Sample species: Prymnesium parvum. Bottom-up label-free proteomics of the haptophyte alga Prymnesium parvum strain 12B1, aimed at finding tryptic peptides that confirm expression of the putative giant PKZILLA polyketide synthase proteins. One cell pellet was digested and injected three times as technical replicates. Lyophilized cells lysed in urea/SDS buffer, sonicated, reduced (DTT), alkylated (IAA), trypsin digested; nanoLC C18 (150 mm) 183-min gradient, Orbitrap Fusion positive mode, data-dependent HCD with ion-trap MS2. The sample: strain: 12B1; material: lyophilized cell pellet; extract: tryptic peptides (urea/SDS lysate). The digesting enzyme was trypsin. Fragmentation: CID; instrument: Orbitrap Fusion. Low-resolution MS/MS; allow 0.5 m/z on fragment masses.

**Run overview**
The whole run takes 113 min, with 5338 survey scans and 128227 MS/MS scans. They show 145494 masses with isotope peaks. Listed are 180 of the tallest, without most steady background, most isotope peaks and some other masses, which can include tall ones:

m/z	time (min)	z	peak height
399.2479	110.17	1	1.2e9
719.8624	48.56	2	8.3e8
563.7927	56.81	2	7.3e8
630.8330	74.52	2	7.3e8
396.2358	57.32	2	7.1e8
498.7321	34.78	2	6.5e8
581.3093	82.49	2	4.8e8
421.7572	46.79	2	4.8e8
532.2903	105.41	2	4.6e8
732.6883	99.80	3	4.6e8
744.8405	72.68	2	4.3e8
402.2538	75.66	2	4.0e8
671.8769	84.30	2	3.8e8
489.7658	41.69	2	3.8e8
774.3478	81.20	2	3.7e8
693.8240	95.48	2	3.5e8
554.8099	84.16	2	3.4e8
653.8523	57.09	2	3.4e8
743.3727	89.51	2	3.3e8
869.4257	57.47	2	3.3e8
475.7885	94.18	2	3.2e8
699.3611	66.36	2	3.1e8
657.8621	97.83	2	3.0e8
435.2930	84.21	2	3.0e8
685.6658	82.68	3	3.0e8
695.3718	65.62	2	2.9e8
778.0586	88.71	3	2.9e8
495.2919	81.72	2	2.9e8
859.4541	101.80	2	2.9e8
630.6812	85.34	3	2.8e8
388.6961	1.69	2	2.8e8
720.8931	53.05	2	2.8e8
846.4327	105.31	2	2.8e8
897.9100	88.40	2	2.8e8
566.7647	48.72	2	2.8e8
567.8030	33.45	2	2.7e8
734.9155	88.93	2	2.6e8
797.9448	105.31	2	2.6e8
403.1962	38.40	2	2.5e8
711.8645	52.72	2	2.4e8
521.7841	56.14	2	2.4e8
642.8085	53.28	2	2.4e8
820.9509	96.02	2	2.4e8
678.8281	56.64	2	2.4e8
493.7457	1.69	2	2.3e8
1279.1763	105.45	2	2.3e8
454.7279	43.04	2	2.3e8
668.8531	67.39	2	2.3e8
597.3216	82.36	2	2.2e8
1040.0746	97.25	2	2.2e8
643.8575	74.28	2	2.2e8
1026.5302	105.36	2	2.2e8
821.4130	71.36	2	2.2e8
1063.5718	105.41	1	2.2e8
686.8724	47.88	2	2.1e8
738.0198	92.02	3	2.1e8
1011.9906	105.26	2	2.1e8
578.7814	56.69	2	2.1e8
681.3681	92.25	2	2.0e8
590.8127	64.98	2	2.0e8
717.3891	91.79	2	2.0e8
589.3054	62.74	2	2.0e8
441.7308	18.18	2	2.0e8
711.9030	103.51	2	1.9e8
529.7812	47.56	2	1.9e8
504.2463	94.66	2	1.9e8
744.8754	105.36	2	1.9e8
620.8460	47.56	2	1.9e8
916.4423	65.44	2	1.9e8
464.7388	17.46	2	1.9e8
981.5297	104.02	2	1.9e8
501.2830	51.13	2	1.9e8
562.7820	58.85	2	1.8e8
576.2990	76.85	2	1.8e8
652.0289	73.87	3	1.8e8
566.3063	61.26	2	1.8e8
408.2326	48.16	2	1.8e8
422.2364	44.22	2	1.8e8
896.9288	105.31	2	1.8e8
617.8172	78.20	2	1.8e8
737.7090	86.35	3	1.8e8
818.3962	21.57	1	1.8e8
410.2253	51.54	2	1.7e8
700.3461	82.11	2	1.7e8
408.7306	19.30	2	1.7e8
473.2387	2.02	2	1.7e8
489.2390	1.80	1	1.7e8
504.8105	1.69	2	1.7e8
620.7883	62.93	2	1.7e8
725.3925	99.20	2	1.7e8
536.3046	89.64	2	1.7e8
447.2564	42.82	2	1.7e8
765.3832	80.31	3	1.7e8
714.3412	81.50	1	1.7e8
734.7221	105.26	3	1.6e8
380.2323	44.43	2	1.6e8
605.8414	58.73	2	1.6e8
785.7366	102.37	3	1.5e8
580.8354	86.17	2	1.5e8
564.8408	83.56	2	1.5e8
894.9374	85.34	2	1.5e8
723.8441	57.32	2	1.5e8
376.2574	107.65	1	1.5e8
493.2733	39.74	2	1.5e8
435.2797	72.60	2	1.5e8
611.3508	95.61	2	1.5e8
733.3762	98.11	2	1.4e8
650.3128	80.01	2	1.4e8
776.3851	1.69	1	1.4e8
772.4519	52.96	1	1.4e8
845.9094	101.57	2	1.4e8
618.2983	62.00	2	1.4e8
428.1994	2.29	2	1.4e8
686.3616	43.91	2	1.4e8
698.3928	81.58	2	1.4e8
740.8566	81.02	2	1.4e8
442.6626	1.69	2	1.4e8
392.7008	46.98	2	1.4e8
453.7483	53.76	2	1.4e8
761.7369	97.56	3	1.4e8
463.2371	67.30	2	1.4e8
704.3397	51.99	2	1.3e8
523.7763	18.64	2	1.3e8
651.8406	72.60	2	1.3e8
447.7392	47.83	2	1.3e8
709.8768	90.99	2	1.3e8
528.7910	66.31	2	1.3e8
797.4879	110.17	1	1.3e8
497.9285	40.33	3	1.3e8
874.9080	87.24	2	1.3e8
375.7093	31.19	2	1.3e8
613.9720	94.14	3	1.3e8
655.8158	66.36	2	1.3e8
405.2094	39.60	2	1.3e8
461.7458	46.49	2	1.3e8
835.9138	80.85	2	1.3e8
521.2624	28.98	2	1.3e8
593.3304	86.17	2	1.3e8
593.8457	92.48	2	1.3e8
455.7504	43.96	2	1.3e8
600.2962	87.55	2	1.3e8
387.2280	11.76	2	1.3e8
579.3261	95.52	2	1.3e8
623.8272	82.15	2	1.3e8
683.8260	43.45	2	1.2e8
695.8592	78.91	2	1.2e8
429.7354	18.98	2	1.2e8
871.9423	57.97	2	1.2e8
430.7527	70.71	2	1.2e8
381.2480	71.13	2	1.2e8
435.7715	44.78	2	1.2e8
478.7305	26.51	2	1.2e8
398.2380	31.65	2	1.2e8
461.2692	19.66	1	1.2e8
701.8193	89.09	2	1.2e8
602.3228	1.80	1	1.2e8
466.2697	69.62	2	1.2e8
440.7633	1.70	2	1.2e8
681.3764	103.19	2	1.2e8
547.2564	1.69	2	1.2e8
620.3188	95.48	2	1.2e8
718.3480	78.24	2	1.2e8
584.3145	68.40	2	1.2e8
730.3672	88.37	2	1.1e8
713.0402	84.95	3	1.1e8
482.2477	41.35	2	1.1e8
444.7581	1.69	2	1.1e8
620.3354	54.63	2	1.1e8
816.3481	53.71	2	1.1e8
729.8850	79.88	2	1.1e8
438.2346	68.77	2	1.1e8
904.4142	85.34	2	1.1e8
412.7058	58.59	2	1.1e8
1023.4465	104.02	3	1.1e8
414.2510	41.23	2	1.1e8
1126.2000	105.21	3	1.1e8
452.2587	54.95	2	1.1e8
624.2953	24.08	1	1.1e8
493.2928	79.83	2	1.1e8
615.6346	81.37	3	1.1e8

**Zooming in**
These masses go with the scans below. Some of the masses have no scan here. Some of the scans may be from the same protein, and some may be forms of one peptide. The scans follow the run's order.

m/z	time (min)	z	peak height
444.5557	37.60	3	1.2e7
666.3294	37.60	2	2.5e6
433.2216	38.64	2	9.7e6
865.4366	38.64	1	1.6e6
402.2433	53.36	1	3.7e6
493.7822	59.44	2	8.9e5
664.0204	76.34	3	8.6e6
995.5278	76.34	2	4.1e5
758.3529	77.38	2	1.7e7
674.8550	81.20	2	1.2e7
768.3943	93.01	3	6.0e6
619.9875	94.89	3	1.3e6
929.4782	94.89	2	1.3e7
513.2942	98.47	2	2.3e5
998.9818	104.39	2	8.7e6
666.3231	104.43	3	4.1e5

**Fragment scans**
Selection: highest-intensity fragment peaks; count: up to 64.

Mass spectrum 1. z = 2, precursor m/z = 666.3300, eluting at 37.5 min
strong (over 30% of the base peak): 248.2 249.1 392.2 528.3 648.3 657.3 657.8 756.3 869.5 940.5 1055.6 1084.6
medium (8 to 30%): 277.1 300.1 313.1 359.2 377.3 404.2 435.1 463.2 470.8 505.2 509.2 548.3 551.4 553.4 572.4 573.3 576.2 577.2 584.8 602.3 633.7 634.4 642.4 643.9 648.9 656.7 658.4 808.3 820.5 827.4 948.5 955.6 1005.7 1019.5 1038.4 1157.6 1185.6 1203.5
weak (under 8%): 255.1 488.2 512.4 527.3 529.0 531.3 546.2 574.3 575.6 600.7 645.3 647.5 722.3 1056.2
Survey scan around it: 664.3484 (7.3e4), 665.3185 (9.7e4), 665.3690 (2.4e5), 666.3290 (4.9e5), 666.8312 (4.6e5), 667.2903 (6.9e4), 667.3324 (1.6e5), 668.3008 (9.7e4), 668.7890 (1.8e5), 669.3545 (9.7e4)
Best match: YLDALNHQETK
Est. probability: 99%
From: hydroxymethylbilane synthase (AB1Y20_003797, A0AB34J8B4)
Marked peaks: y2 248.2 | y3 377.3 | y4 505.2 | y5 642.4 | y6 756.3 | y7 869.5 | y8 940.5 | y8++ 470.8 | y9 1055.6 | y9++ 528.3 | y10++ 584.8 | b2 277.1 | b3 392.2 | b4 463.2 | b5 576.2 | b7 827.4 | b8 955.6 | b9 1084.6 | b10 1185.6 | y3-H2O 359.2 | y4-NH3 488.2 | a5 548.3 | a10 1157.6 | prec-H2O++ 657.3

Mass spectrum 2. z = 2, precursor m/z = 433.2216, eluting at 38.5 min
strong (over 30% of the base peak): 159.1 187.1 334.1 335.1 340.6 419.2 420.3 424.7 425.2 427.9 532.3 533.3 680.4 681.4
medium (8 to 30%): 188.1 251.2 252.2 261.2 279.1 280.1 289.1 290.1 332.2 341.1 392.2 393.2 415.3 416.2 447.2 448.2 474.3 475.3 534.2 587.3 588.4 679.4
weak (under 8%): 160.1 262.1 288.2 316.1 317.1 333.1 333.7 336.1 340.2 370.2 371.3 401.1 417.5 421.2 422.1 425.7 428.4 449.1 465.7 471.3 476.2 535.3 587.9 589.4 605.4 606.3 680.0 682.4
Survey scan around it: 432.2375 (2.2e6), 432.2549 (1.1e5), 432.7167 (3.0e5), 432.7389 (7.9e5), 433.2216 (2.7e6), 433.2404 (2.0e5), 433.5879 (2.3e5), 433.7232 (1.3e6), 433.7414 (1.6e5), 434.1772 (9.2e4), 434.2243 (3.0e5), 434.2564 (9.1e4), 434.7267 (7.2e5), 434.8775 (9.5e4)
Best match: DAFISAGGK
Est. probability: 99%
From: hydroxymethylbilane synthase (AB1Y20_003797, A0AB34J8B4)
Marked peaks: y3 261.2 | y4 332.2 | y5 419.2 | y6 532.3 | y7 679.4 | y7++ 340.2 | b2 187.1 | b3 334.1 | b4 447.2 | b6 605.4 | b3-H2O 316.1 | b6-H2O 587.3 | a2 159.1

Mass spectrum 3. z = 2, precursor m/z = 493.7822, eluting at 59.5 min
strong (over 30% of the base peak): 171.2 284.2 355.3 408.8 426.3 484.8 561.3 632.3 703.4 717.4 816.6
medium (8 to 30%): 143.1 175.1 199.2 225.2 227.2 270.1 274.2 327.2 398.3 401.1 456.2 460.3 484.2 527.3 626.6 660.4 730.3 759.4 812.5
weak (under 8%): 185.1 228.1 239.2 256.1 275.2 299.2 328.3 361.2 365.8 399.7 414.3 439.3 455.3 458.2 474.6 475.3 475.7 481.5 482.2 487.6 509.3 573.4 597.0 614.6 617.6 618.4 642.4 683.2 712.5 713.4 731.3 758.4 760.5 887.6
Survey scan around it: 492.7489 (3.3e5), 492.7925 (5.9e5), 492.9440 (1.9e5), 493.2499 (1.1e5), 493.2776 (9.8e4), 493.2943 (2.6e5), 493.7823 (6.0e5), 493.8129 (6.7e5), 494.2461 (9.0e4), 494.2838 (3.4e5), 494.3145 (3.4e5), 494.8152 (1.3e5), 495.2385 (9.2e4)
Best match: GLLAATDAVR
Est. probability: 99%
From: Guanylate cyclase domain-containing protein (AB1Y20_005668, A0AB34J4U1)
Marked peaks: y1 175.1 | y2 274.2 | y4 460.3 | y5 561.3 | y6 632.3 | y7 703.4 | y8 816.6 | y8++ 408.8 | b2 171.2 | b3 284.2 | b4 355.3 | b5 426.3 | b6 527.3 | b7 642.4 | b8 713.4 | b9 812.5 | b6-H2O 509.3 | a2 143.1 | a5 398.3 | a4 or y3-H2O 327.2 | prec-H2O++ 484.8

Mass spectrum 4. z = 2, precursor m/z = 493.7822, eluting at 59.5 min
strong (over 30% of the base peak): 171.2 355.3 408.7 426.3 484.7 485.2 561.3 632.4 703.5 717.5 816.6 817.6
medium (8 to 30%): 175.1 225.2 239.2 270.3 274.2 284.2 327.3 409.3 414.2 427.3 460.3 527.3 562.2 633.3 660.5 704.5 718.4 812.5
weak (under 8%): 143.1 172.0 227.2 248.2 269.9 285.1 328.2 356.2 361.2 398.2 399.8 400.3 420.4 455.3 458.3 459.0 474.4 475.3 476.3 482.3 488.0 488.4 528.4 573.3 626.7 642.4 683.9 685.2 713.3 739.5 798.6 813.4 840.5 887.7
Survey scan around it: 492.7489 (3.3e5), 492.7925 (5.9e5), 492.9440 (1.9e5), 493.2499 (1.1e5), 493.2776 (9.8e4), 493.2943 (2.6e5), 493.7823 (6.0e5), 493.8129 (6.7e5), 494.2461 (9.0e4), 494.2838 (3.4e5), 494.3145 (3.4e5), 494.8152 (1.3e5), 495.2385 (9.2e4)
Same precursor as scan 3 and at about the same time. Recurring here: scan 3's y1, y2, y4, y5, y6, y7, y8 and y8++.
Best match: GLLAATDAVR
Est. probability: 99%
From: Guanylate cyclase domain-containing protein (AB1Y20_005668, A0AB34J4U1)
Marked peaks: y1 175.1 | y2 274.2 | y4 460.3 | y5 561.3 | y6 632.4 | y7 703.5 | y8 816.6 | y8++ 408.7 | b2 171.2 | b3 284.2 | b4 355.3 | b5 426.3 | b6 527.3 | b7 642.4 | b8 713.3 | b9 812.5 | y8-H2O 798.6 | a2 143.1 | a4 327.3 | prec-H2O++ 484.7 | b4 isotope 356.2 | b5 isotope 427.3 | b6 isotope 528.4 | y5 isotope 562.2 | y6 isotope 633.3 | y7 isotope 704.5 | y8 isotope 817.6

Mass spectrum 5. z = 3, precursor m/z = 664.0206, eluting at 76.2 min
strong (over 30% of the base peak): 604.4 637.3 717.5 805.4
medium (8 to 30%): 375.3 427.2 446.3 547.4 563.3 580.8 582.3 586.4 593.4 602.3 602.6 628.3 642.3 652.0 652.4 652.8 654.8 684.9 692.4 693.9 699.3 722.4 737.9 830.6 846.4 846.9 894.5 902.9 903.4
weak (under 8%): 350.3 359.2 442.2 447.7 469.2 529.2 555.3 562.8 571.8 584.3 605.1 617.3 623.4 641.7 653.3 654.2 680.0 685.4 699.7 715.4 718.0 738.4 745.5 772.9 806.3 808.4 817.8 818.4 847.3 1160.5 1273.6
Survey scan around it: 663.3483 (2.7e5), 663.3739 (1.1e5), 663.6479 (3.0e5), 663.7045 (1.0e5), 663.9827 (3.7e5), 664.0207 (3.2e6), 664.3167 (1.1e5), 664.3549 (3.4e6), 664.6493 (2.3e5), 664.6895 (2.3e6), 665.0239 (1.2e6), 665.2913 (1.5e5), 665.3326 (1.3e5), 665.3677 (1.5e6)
Best match: YSKPSELPNGSIIGTASLR
Est. probability: 99%
From: hydroxymethylbilane synthase (AB1Y20_003797, A0AB34J8B4)
Marked peaks: y3 375.3 | y4 446.3 | y5 547.4 | y6 604.4 | y7 717.5 | y8 830.6 | y12++ 593.4 | b5 563.3 | b6 692.4 | b7 805.4 | b11 1160.5 | b12 1273.6 | b12++ 637.3 | b13++ 693.9 | b14++ 722.4 | b15++ 772.9 | b16++ 808.4 | y6-H2O 586.4 | b11-H2O++ 571.8 | b13-H2O++ 684.9 | b11++ or y17+++ 580.8 | b7 isotope 806.3

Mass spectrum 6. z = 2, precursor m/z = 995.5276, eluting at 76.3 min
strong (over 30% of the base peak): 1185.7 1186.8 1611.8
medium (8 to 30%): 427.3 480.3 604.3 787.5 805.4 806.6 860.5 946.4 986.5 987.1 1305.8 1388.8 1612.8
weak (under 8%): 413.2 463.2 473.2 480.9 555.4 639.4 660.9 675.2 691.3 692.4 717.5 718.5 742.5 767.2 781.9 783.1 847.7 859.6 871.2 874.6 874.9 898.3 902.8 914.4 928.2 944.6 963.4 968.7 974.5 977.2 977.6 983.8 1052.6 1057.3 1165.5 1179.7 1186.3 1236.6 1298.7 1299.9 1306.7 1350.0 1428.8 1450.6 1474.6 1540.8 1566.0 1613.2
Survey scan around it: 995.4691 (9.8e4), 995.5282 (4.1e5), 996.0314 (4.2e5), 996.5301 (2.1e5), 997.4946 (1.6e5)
Same neutral mass as scan 5, at another charge and at about the same time. The peaks in common include that scan's b6, b7, y6 and y7.
Best match: YSKPSELPNGSIIGTASLR
Est. probability: 90%
From: hydroxymethylbilane synthase (AB1Y20_003797, A0AB34J8B4)
Marked peaks: y6 604.3 | y7 717.5 | y10 974.5 | y12 1185.7 | y13 1298.7 | y16 1611.8 | y16++ 806.6 | b6 692.4 | b7 805.4 | b6-NH3 675.2 | b7-H2O 787.5 | prec-H2O++ 986.5 | y16 isotope 1612.8

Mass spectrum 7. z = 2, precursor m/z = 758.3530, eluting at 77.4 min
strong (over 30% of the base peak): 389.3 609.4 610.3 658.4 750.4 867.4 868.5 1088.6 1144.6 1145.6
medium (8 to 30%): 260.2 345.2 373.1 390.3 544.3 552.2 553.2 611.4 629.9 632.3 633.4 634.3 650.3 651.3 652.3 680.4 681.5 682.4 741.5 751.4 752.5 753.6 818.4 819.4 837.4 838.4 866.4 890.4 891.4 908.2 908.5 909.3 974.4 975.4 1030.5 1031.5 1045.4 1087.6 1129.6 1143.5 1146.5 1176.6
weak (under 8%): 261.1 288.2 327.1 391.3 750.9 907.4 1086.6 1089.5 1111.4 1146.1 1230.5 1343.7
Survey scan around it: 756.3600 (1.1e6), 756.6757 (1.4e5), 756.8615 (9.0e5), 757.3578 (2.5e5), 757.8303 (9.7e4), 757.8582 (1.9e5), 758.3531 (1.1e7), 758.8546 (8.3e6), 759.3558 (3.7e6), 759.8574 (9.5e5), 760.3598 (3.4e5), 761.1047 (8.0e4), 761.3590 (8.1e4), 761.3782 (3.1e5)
Best match: SDGLGGYDAAGYTIR
Est. probability: 90%
From: hydroxymethylbilane synthase (AB1Y20_003797, A0AB34J8B4)
Marked peaks: y2 288.2 | y3 389.3 | y4 552.2 | y5 609.4 | y6 680.4 | y7 751.4 | y8 866.4 | y10 1086.6 | y11 1143.5 | b3 260.2 | b4 373.1 | b7 650.3 | b10 907.4 | b7-H2O 632.3 | b9-H2O 818.4 | a4 345.2

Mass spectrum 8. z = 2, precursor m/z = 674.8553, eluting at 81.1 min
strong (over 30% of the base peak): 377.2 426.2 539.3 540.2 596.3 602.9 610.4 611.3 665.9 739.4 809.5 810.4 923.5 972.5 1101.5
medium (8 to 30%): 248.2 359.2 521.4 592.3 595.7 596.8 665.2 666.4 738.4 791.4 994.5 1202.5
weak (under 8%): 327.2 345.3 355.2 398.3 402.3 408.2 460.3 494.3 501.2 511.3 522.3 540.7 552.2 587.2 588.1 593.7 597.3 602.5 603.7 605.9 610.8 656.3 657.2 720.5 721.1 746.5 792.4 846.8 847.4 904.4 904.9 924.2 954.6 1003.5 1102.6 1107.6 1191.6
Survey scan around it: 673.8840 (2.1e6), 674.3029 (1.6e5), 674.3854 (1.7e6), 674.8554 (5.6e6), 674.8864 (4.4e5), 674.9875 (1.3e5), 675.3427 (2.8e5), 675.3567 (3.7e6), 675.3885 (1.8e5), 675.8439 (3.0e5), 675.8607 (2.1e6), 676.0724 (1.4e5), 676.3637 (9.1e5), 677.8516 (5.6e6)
Best match: GSPLALAQAYETK
Est. probability: 99%
From: hydroxymethylbilane synthase (AB1Y20_003797, A0AB34J8B4)
Marked peaks: y2 248.2 | y3 377.2 | y4 540.2 | y6 739.4 | y7 810.4 | y8 923.5 | y9 994.5 | y10 1107.6 | y11++ 602.9 | b4 355.2 | b5 426.2 | b6 539.3 | b7 610.4 | b8 738.4 | b9 809.5 | b10 972.5 | b11 1101.5 | b12 1202.5 | y3-H2O 359.2 | b5-H2O 408.2 | b6-H2O 521.4 | b7-H2O 592.3 | b8-H2O 720.5 | b9-H2O 791.4 | b10-H2O 954.6 | a4 327.2 | a5 398.3 | a6 511.3 | prec-H2O++ 665.9 | b11 isotope 1102.6

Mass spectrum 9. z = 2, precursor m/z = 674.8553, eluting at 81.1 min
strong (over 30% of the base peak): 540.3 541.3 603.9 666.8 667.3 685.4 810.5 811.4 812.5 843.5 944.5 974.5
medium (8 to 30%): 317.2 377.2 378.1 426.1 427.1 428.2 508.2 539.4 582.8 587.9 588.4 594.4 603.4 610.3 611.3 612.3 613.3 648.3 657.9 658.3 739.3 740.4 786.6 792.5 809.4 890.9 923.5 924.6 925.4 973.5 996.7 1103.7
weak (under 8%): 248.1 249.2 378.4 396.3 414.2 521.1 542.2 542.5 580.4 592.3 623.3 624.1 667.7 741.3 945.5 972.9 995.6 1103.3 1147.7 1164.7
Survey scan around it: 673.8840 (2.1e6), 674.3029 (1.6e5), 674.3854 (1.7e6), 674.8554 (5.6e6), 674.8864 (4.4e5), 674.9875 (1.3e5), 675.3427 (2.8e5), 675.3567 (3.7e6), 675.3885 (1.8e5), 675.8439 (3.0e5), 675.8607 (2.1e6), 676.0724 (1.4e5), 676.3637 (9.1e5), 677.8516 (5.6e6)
The same precursor as scan 8 and at about the same time. The peaks in common include that scan's b7, b9, y2, y3, y4, y6, y7 and y8.
Best match: GSPLALAQAYETK
Est. probability: 99%
From: hydroxymethylbilane synthase (AB1Y20_003797, A0AB34J8B4)
Marked peaks: y2 248.1 | y3 377.2 | y4 540.3 | y5 611.3 | y6 739.3 | y7 810.5 | y8 923.5 | b6 539.4 | b7 610.3 | b9 809.4 | b7-H2O 592.3 | b9-NH3 or y7-H2O 792.5 | prec-NH3++ 666.8 | y8 isotope 924.6

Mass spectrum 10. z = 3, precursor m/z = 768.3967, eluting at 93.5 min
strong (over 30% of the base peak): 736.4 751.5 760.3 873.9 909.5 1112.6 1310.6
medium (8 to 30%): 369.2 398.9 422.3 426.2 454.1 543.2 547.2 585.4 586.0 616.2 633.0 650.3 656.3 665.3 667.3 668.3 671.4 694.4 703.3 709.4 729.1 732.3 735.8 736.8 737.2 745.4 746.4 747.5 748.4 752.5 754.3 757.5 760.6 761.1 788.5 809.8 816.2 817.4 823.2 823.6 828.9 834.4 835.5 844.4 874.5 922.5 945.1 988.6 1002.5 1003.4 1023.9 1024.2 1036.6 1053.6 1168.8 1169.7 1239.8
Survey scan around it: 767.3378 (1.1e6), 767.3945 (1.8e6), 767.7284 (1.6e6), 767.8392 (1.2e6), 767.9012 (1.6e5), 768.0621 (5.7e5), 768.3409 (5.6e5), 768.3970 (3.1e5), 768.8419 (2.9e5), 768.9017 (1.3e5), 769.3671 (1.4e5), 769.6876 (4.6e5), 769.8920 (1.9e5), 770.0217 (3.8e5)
Best match: no reliable match

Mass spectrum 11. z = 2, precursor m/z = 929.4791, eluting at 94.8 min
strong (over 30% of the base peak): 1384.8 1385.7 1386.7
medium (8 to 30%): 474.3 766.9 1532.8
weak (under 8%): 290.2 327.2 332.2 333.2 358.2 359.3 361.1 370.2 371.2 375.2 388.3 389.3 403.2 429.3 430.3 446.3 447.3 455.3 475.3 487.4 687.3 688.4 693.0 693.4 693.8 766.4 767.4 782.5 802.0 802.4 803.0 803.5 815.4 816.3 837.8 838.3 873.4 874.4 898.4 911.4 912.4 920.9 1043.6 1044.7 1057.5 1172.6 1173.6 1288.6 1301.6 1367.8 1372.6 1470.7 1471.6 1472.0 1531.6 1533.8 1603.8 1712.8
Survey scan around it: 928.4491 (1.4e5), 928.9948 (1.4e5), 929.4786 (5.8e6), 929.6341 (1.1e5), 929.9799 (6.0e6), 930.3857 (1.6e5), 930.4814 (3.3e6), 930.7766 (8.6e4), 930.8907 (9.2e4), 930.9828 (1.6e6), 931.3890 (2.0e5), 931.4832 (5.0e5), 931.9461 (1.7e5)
Best match: LAAAFPDELGADEAVQIK
Est. probability: 99%
From: hydroxymethylbilane synthase (AB1Y20_003797, A0AB34J8B4)
Marked peaks: y3 388.3 | y4 487.4 | y6 687.3 | y7 802.4 | y10 1043.6 | y11 1172.6 | y13 1384.8 | y13++ 693.0 | y14++ 766.4 | b4 327.2 | b5 474.3 | b8 815.4 | b15 1470.7 | y3-H2O 370.2 | y3-NH3 371.2 | a5 446.3 | y11 isotope 1173.6

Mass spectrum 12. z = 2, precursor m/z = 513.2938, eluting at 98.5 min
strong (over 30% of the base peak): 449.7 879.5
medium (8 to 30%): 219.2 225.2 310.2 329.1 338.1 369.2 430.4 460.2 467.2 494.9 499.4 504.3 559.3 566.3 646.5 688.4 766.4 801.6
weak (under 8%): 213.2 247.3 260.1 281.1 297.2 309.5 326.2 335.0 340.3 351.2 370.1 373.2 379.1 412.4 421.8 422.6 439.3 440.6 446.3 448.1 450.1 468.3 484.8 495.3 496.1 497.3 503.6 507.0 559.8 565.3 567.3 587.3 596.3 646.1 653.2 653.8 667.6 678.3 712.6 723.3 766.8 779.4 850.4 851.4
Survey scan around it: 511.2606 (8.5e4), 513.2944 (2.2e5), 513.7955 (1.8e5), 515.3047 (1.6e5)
Best match: (fo)-VPLEEGIIK
Est. probability: 90%
From: NAD-dependent epimerase/dehydratase domain-containing protein (AB1Y20_006443, A0AB34J0P3)
Marked peaks: y3 373.2 | y4 430.4 | y5 559.3 | y6 688.4 | y7 801.6 | y8++ 449.7 | b2 225.2 | b3 338.1 | b4 467.2 | b5 596.3 | b7 766.4 | b8 879.5 | a3 310.2 | prec-H2O++ 504.3 | b4 isotope 468.3

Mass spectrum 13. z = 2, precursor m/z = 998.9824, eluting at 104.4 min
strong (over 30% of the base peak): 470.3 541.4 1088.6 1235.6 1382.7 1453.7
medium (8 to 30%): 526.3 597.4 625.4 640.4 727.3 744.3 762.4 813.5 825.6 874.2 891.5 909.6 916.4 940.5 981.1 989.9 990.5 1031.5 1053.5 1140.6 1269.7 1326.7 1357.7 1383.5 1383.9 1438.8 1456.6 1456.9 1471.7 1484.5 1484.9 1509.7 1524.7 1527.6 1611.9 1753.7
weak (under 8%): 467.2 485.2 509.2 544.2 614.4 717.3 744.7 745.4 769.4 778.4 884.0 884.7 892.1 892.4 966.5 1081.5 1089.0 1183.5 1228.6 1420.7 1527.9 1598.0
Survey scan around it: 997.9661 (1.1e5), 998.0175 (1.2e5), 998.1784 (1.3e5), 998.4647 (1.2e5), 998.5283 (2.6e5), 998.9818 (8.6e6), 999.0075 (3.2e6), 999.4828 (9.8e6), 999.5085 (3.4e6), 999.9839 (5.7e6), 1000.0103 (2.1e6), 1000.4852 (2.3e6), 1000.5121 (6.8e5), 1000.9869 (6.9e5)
Best match: IGTNSAAFFGDFEVAPEPK
Est. probability: 99%
From: hydroxymethylbilane synthase (AB1Y20_003797, A0AB34J8B4)
Marked peaks: y4 470.3 | y5 541.4 | y6 640.4 | y7 769.4 | y8 916.4 | y9 1031.5 | y10 1088.6 | y11 1235.6 | y12 1382.7 | y13 1453.7 | y13++ 727.3 | y14 1524.7 | y15 1611.9 | b6 544.2 | b8 762.4 | b10 966.5 | b11 1081.5 | b12 1228.6 | b13 1357.7 | b14 1456.6 | b15 1527.6 | b17 1753.7 | b6-H2O 526.3 | b7-H2O 597.4 | b8-H2O 744.3 | b9-H2O 891.5 | b14-H2O 1438.8 | b15-H2O 1509.7 | a11 1053.5 | prec-H2O++ 989.9 | y12 isotope 1383.5

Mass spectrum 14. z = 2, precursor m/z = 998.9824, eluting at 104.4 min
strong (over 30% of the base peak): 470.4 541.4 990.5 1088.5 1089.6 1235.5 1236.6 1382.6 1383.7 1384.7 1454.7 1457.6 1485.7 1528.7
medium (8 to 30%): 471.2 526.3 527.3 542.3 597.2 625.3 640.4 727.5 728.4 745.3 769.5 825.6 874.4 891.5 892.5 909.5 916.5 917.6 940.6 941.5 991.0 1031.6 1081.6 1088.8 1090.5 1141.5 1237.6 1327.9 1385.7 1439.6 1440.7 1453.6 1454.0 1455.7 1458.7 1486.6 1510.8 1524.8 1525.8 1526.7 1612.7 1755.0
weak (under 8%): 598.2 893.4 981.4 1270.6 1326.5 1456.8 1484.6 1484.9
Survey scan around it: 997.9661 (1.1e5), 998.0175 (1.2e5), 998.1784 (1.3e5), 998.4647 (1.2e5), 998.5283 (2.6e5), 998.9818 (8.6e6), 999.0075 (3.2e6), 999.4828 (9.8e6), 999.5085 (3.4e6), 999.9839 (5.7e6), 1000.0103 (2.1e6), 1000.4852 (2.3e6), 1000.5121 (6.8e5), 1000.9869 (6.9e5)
The same precursor as scan 13 and at about the same time. Recurring here: that scan's y8, y9, y10, y11, y12, y13, y13++ and y14.
Best match: IGTNSAAFFGDFEVAPEPK
Est. probability: 99%
From: hydroxymethylbilane synthase (AB1Y20_003797, A0AB34J8B4)
Marked peaks: y4 470.4 | y5 541.4 | y6 640.4 | y7 769.5 | y8 916.5 | y9 1031.6 | y10 1088.5 | y11 1235.5 | y12 1382.6 | y13 1453.6 | y13++ 727.5 | y14 1524.8 | b9 909.5 | b11 1081.6 | b6-H2O 526.3 | b7-H2O 597.2 | b8-NH3 745.3 | b9-H2O 891.5 | b9-NH3 892.5 | b14-NH3 1439.6 | b15-NH3 1510.8 | y4 isotope 471.2 | b9-NH3 isotope 893.4 | b14-NH3 isotope 1440.7

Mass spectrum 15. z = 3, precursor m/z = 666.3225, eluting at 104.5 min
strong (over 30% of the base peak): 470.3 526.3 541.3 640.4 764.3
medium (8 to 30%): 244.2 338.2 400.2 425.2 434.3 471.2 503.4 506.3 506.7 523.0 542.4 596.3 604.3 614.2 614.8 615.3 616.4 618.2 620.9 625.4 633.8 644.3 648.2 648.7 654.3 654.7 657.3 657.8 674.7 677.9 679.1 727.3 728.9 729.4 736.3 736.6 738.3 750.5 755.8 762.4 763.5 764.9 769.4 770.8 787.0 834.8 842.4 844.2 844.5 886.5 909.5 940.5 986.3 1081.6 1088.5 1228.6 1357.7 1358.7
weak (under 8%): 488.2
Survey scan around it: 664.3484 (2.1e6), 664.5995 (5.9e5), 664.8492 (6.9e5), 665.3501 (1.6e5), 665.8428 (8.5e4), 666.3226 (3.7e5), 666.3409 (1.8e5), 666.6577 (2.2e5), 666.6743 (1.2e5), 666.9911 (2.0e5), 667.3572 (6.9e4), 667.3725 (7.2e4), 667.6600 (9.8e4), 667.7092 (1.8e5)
The same neutral mass as scan 13, at another charge and at about the same time. Shared peaks include that scan's b12, b13, y4, y5, y6, y7, y10 and y13++.
Best match: IGTNSAAFFGDFEVAPEPK
Est. probability: 99%
From: hydroxymethylbilane synthase (AB1Y20_003797, A0AB34J8B4)
Marked peaks: y2 244.2 | y4 470.3 | y5 541.3 | y6 640.4 | y7 769.4 | y10 1088.5 | y11++ 618.2 | y13++ 727.3 | b7 615.3 | b8 762.4 | b9 909.5 | b11 1081.6 | b12 1228.6 | b12++ 614.8 | b13 1357.7 | b14++ 728.9 | b15++ 764.3 | b6-H2O 526.3 | y4 isotope 471.2 | y5 isotope 542.4 | b8 isotope 763.5 | b13 isotope 1358.7

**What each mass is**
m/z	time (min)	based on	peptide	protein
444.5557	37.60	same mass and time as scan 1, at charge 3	YLDALNHQETK	hydroxymethylbilane synthase (A0AB34J8B4)
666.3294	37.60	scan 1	YLDALNHQETK	hydroxymethylbilane synthase (A0AB34J8B4)
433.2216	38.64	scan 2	DAFISAGGK	hydroxymethylbilane synthase (A0AB34J8B4)
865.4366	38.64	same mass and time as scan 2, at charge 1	DAFISAGGK	hydroxymethylbilane synthase (A0AB34J8B4)
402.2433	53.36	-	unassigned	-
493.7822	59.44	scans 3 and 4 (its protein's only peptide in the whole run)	GLLAATDAVR	Guanylate cyclase domain-containing protein (A0AB34J4U1) (rests on one peptide)
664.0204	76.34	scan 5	YSKPSELPNGSIIGTASLR	hydroxymethylbilane synthase (A0AB34J8B4)
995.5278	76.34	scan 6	YSKPSELPNGSIIGTASLR	hydroxymethylbilane synthase (A0AB34J8B4)
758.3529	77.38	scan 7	SDGLGGYDAAGYTIR	hydroxymethylbilane synthase (A0AB34J8B4)
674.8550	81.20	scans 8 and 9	GSPLALAQAYETK	hydroxymethylbilane synthase (A0AB34J8B4)
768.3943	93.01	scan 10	unassigned	-
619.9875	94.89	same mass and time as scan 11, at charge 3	LAAAFPDELGADEAVQIK	hydroxymethylbilane synthase (A0AB34J8B4)
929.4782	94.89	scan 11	LAAAFPDELGADEAVQIK	hydroxymethylbilane synthase (A0AB34J8B4)
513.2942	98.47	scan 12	(fo)-VPLEEGIIK	NAD-dependent epimerase/dehydratase domain-containing protein (A0AB34J0P3)
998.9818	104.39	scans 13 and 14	IGTNSAAFFGDFEVAPEPK	hydroxymethylbilane synthase (A0AB34J8B4)
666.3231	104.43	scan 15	IGTNSAAFFGDFEVAPEPK	hydroxymethylbilane synthase (A0AB34J8B4)

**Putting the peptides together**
- Scans 1, 2, 5, 6, 7, 8, 9, 11, 13, 14 and 15: 7 peptides of hydroxymethylbilane synthase (AB1Y20_003797, A0AB34J8B4). These scans cover residues 50-62, 65-82, 149-176, 260-270, 343-361 and 369-383 of its 396 residues.